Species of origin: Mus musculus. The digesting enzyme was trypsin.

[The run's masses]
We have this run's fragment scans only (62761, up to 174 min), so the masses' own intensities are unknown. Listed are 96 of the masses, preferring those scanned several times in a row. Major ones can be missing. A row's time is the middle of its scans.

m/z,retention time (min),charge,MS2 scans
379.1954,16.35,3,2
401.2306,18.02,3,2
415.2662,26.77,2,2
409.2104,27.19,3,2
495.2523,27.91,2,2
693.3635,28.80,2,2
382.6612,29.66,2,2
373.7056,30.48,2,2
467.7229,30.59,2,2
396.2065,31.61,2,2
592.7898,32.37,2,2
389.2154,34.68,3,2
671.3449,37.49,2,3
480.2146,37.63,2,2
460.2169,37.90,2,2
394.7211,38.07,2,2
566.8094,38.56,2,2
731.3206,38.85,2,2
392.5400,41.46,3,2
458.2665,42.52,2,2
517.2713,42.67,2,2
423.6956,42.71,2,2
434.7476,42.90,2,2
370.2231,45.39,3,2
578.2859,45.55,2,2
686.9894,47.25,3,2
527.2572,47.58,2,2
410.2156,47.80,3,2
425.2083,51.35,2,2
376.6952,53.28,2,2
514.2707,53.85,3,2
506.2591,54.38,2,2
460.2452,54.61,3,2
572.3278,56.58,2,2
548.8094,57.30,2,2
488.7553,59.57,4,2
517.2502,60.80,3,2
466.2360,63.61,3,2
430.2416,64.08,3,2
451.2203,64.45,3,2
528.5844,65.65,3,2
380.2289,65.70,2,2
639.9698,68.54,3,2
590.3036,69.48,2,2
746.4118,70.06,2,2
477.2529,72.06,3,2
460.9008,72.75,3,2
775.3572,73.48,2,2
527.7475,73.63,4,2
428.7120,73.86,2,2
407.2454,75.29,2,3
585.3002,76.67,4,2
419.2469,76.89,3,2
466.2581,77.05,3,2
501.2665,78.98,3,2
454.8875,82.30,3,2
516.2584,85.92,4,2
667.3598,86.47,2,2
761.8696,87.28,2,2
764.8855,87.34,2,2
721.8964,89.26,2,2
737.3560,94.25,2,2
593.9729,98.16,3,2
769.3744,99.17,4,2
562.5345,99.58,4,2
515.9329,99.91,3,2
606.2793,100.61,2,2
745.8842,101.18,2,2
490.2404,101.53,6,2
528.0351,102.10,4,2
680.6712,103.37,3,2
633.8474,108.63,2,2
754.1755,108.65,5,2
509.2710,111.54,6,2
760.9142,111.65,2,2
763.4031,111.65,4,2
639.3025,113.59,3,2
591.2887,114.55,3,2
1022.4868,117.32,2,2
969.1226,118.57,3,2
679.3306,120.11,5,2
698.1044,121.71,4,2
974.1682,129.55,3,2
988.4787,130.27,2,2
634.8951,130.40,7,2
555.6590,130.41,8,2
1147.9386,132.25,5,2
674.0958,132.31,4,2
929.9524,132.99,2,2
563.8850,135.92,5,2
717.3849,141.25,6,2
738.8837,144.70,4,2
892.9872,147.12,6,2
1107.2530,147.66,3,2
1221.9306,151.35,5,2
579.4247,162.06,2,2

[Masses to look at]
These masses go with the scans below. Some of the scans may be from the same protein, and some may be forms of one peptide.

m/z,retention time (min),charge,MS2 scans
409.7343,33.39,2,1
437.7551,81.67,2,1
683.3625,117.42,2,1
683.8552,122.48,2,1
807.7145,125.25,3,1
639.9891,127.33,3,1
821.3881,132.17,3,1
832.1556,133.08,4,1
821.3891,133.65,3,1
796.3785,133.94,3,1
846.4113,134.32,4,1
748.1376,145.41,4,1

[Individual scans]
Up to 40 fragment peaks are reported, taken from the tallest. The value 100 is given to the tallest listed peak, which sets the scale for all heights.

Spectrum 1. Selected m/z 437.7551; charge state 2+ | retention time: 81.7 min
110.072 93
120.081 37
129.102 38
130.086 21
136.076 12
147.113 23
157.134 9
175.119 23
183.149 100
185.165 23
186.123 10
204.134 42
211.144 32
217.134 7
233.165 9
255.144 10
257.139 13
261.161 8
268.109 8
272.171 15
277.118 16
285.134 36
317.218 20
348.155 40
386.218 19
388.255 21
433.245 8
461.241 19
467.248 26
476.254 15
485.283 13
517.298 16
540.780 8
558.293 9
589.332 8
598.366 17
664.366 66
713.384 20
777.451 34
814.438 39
Interpretation: PLFEAIGK, high, 99%
Source protein: Caveolin-1 (Cav1, P49817)
Explained peaks: F immonium 120.081 | y1-H2O 129.102 | y1-NH3 130.086 | y1 147.113 | a2 183.149 | y2-H2O 186.123 | y2 204.134 | b2 211.144 | LF-CO internal 233.165 | LF internal 261.161 | FE internal 277.118 | y3 317.218 | FEA internal 348.155 | y4 388.255 | LFEA internal 461.241 | y5 517.298 | b5 558.293 | y6 664.366 | y7 777.451

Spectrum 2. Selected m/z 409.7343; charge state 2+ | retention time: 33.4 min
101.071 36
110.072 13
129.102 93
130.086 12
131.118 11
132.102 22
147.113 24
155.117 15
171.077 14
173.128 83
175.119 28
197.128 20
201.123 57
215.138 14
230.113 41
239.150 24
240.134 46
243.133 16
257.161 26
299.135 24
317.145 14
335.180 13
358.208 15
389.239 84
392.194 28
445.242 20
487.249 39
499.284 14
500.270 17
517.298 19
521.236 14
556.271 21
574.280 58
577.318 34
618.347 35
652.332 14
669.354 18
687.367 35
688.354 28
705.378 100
Interpretation: ISTQKEI, high, 99%
Source protein: Caveolin-1 (Cav1, P49817)
Explained peaks: Q immonium 101.071 | y1 132.102 | a2 173.128 | b2 201.123 | TQ internal 230.113 | y2-H2O 243.133 | QK internal 257.161 | STQ-H2O internal 299.135 | STQ internal 317.145 | b6-H2O(2+) 335.180 | TQK internal 358.208 | y3 389.239 | STQK internal 445.242 | TQKE internal 487.249 | y4-H2O 499.284 | y4-NH3 500.270 | y4 517.298 | y5 618.347 | b6-H2O 669.354 | b6 687.367 | y6-NH3 688.354 | y6 705.378

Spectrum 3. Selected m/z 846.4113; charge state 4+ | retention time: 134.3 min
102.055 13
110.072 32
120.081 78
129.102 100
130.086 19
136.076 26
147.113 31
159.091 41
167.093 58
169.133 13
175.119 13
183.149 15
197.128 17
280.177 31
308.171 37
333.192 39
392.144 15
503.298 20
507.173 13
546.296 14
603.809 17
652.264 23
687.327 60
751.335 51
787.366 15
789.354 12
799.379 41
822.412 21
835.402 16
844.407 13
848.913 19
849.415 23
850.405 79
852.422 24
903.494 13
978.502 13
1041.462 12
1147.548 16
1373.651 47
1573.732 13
Interpretation: H(cam)LNDDVVKIDFEDVIAEPEGTHSFDGIWK, medium, 70%
Source protein: Caveolin-1 (Cav1, P49817), if the peptide is right
Explained peaks: E immonium 102.055 | H immonium 110.072 | F immonium 120.081 | y1-H2O 129.102 | y1-NH3 130.086 | y1 147.113 | W immonium 159.091 | a1 167.093 | a2 280.177 | b2 308.171 | y2 333.192 | DFE internal 392.144 | y4 503.298 | DFED internal 507.173 | b9(2+) 546.296 | b10(2+) 603.809 | b5 652.264 | y12(2+) 687.327 | b6 751.335 | y14(2+) 787.366 | b13(2+) 799.379 | a7 822.412 | y7-NH3 835.402 | b22(3+) 844.407 | b14(2+) 848.913 | b14(2+) iso1 849.415 | b7 850.405 | y7 852.422 | b8 978.502 | y10 1147.548 | y12 1373.651 | y14 1573.732

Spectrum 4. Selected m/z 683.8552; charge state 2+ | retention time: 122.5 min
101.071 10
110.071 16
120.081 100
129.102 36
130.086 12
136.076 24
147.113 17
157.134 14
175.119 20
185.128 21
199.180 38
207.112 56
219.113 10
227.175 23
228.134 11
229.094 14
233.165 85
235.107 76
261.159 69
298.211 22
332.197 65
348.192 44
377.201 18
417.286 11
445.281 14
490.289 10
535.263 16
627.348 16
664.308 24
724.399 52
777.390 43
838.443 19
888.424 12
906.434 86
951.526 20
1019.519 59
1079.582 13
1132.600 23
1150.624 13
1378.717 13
Interpretation: SFLIEIQ(deam)C(cam)ISR, high, 99%
Source protein: Caveolin-1 (Cav1, P49817)
Explained peaks: F immonium 120.081 | y1 175.119 | LI-CO internal 199.180 | a2 207.112 | LI internal 227.175 | FL-CO internal 233.165 | b2 235.107 | FL internal 261.159 | b3 348.192 | y4 535.263 | y5 664.308 | y6 777.390 | y7-H2O 888.424 | y7 906.434 | y8 1019.519 | y9 1132.600

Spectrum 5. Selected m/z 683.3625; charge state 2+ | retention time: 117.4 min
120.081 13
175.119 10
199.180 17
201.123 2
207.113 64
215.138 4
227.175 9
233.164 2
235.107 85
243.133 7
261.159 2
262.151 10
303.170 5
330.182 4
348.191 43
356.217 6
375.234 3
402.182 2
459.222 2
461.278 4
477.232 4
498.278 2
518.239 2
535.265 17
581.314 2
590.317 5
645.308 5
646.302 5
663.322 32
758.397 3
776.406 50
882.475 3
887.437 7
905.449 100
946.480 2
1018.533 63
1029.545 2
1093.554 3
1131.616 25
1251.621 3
Against scan 4, this peptide measures about 0.99 Da lighter. The peaks in common include scan 4's b2, b3, y1 and y4. Shifted by that mass: that scan's y5 to 663.322, y6 to 776.406, y7 to 905.449, y8 to 1018.533, y9 to 1131.616.
Interpretation: SFLIEIQC(cam)ISR, high, 99%
Source protein: Caveolin-1 (Cav1, P49817)
Explained peaks: F immonium 120.081 | y1 175.119 | LI-CO internal 199.180 | IS internal 201.123 | a2 207.113 | IE-CO internal 215.138 | LI internal 227.175 | FL-CO internal 233.164 | b2 235.107 | IE internal 243.133 | FL internal 261.159 | y2 262.151 | b3-H2O 330.182 | b3 348.191 | LIE internal 356.217 | y3 375.234 | IQC(cam) internal 402.182 | b4 461.278 | y4-NH3 518.239 | y4 535.265 | b5 590.317 | y5-H2O 645.308 | y5-NH3 646.302 | y5 663.322 | y6-H2O 758.397 | y6 776.406 | y7-H2O 887.437 | y7 905.449 | y8 1018.533 | y9 1131.616

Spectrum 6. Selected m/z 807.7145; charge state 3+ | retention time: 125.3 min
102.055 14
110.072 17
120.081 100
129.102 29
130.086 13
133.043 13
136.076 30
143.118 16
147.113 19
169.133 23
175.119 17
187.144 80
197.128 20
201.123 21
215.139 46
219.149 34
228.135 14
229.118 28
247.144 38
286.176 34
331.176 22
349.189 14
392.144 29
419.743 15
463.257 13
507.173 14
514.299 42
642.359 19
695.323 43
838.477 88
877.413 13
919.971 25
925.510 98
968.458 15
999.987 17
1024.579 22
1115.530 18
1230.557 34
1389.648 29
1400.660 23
Interpretation: IDFEDVIAEPEGTHSFDGIW(ox)K, low, 40%
Source protein: Caveolin-1 (Cav1, P49817), if the peptide is right
Explained peaks: E immonium 102.055 | H immonium 110.072 | F immonium 120.081 | y1-H2O 129.102 | y1-NH3 130.086 | y1 147.113 | a2 201.123 | b2 229.118 | y2-H2O 331.176 | y2 349.189 | DFE internal 392.144 | DFED internal 507.173 | y12(2+) 695.323 | y12 1389.648

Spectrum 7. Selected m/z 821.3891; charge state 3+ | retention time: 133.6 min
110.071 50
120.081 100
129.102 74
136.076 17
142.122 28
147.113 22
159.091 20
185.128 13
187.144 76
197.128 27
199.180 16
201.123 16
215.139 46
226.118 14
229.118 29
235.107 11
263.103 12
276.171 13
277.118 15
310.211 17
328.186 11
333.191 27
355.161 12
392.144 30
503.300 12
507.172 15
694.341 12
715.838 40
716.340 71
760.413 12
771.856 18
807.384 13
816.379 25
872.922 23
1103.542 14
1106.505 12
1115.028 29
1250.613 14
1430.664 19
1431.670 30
Interpretation: IDFEDVIAEPEGTH(cam)SFDGIWK, very low, 25% / IDFEDVIAEPEGTHSFD(cam)GIWK, very low, 5%
Source protein: Caveolin-1 (Cav1, P49817), if the peptide is right
Explained peaks for the leading candidate: H immonium 110.071 | F immonium 120.081 | y1-H2O 129.102 | y1 147.113 | W immonium 159.091 | a2 201.123 | b2 229.118 | DVI internal 328.186 | y2 333.191 | DFE internal 392.144 | y4 503.300 | DFED internal 507.172 | y12(2+) 715.838 | y12 1430.664 | y12 iso1 1431.670

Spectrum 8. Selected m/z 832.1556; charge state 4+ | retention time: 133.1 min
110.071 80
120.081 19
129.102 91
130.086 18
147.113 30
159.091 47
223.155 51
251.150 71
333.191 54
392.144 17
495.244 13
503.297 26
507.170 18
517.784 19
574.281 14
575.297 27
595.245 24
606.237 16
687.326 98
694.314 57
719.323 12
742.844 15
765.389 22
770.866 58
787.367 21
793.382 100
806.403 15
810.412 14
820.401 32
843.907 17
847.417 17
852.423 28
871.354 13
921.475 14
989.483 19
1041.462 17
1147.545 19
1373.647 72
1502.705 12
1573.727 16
Interpretation: HLNDDVVKIDFEDVIAEPEGTHSFDGIWK, high, 99%
Source protein: Caveolin-1 (Cav1, P49817)
Explained peaks: H immonium 110.071 | F immonium 120.081 | y1-H2O 129.102 | y1-NH3 130.086 | y1 147.113 | W immonium 159.091 | a2 223.155 | b2 251.150 | y2 333.191 | DFE internal 392.144 | y8(2+) 495.244 | y4 503.297 | DFED internal 507.170 | b9(2+) 517.784 | y10(2+) 574.281 | b10(2+) 575.297 | b5 595.245 | y12(2+) 687.326 | b6 694.314 | y13-H2O(2+) 742.844 | y6 765.389 | b13(2+) 770.866 | y14(2+) 787.367 | b7 793.382 | b14(2+) 820.401 | y15(2+) 843.907 | y7 852.423 | b8 921.475 | y8 989.483 | y10 1147.545 | y12 1373.647 | y14 1573.727

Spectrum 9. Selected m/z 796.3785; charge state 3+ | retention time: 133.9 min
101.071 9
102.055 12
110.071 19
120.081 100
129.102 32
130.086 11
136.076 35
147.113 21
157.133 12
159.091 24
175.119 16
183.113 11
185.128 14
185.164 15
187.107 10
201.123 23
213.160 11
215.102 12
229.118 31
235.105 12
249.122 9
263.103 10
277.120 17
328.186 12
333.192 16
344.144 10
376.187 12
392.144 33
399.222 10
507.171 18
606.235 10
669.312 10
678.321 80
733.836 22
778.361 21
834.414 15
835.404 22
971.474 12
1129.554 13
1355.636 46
Interpretation: IDFEDVIAEPEGTHSFD(-h2o)GIWK, very low, 25% / IDFEDVIAEPEGTHS(-h2o)FDGIWK, very low, 10%
Source protein: Caveolin-1 (Cav1, P49817), if the peptide is right
Explained peaks for the leading candidate: E immonium 102.055 | H immonium 110.071 | F immonium 120.081 | y1-H2O 129.102 | y1-NH3 130.086 | y1 147.113 | IA-CO internal 157.133 | W immonium 159.091 | IA internal 185.128 | VI-CO internal 185.164 | DV-CO internal 187.107 | a2 201.123 | VI internal 213.160 | DV internal 215.102 | b2 229.118 | SF internal 235.105 | FE-CO internal 249.122 | DF internal 263.103 | FE internal 277.120 | DVI internal 328.186 | y2 333.192 | EDV internal 344.144 | b3 376.187 | DFE internal 392.144 | DVIA internal 399.222 | DFED internal 507.171 | y12-H2O(2+) 669.312 | y12(2+) 678.321 | y13-H2O(2+) 733.836 | y14(2+) 778.361 | y7 834.414 | y8 971.474 | y12 1355.636

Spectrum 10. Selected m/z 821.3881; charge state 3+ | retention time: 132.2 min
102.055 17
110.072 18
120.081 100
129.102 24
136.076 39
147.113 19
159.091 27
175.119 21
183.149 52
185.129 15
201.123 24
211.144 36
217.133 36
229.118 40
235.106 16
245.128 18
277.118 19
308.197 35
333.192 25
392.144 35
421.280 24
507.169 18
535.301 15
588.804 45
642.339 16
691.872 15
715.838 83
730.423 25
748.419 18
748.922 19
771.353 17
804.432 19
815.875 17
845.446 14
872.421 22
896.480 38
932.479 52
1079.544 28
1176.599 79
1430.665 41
Interpretation: IDFEDVIAEPEGTH(cam)SFDGIWK, very low, 25% / IDFEDVIAEPEGTHSFD(cam)GIWK, very low, 5%
Source protein: Caveolin-1 (Cav1, P49817), if the peptide is right
Explained peaks for the leading candidate: E immonium 102.055 | H immonium 110.072 | F immonium 120.081 | y1-H2O 129.102 | y1 147.113 | W immonium 159.091 | a2 201.123 | b2 229.118 | y2 333.192 | DFE internal 392.144 | DFED internal 507.169 | y12(2+) 715.838 | y13-H2O(2+) 771.353 | y14(2+) 815.875 | y15(2+) 872.421 | y12 1430.665

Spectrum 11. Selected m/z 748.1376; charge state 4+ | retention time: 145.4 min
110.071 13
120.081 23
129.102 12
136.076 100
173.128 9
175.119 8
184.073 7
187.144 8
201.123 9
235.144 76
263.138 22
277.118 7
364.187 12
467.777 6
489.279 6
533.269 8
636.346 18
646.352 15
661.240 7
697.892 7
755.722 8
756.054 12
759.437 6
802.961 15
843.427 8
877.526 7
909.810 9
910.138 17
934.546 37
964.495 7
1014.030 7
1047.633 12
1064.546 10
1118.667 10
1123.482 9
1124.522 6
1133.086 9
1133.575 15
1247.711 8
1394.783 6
Interpretation: VYSIYVHTFC(cam)DPLFEAIGKIFSNIR, high, 99%
Source protein: Caveolin-1 (Cav1, P49817)
Explained peaks: H immonium 110.071 | F immonium 120.081 | Y immonium 136.076 | SI-CO internal 173.128 | y1 175.119 | SI internal 201.123 | a2 235.144 | b2 263.138 | FE internal 277.118 | YSI internal 364.187 | y8(2+) 467.777 | y4 489.279 | y5 636.346 | y12(2+) 697.892 | y19(3+) 755.722 | y19(3+) iso1 756.054 | y14(2+) 802.961 | y7 877.526 | y23(3+) 909.810 | y23(3+) iso1 910.138 | y8 934.546 | y17(2+) 1014.030 | y9 1047.633 | y18(2+) 1064.546 | y10 1118.667 | y19(2+) 1133.086 | y11 1247.711 | y12 1394.783

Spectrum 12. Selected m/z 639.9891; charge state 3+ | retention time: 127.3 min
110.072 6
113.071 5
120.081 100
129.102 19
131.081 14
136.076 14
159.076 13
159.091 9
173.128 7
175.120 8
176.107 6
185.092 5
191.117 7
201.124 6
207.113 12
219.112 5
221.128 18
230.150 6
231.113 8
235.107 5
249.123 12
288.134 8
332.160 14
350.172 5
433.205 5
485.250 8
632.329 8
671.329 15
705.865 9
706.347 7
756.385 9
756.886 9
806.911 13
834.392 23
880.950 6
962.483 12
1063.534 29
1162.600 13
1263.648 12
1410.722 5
Interpretation: ASFTTFTVTKYWFYR, high, 99%
Source protein: Caveolin-1 (Cav1, P49817)
Explained peaks: F immonium 120.081 | a2 131.081 | Y immonium 136.076 | b2 159.076 | W immonium 159.091 | TV-CO internal 173.128 | y1 175.120 | TV internal 201.124 | SF-CO internal 207.113 | FT-CO internal 221.128 | TK internal 230.150 | FT-H2O internal 231.113 | SF internal 235.107 | FT internal 249.123 | b3-H2O 288.134 | FTT-H2O internal 332.160 | FTT internal 350.172 | y3 485.250 | y9(2+) 632.329 | y4 671.329 | y10(2+) 705.865 | y11(2+) 756.385 | y11(2+) iso1 756.886 | y12(2+) 806.911 | y5 834.392 | y6 962.483 | y7 1063.534 | y8 1162.600 | y9 1263.648 | y10 1410.722

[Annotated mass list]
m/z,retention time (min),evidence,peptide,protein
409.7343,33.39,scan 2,ISTQKEI,Cav1
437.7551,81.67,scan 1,PLFEAIGK,Cav1
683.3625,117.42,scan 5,SFLIEIQC(cam)ISR,Cav1
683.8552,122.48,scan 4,SFLIEIQ(deam)C(cam)ISR,Cav1
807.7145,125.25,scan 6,IDFEDVIAEPEGTHSFDGIW(ox)K (only a guess),"Cav1, if the peptide is right"
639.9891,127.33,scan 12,ASFTTFTVTKYWFYR,Cav1
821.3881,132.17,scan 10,IDFEDVIAEPEGTH(cam)SFDGIWK (only a guess),"Cav1, if the peptide is right"
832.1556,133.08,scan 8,HLNDDVVKIDFEDVIAEPEGTHSFDGIWK,Cav1
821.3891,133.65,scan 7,IDFEDVIAEPEGTH(cam)SFDGIWK (only a guess),"Cav1, if the peptide is right"
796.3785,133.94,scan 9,IDFEDVIAEPEGTHSFD(-h2o)GIWK (only a guess),"Cav1, if the peptide is right"
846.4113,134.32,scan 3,H(cam)LNDDVVKIDFEDVIAEPEGTHSFDGIWK (uncertain),"Cav1, if the peptide is right"
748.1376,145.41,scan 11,VYSIYVHTFC(cam)DPLFEAIGKIFSNIR,Cav1

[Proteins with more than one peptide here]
- Scans 1, 2, 4, 5, 8, 11 and 12: 6 peptides of Caveolin-1 (Cav1, P49817). These scans cover residues 58-101 and 136-178 of its 178 residues. Scans 3, 6, 7, 9 and 10 may belong here too.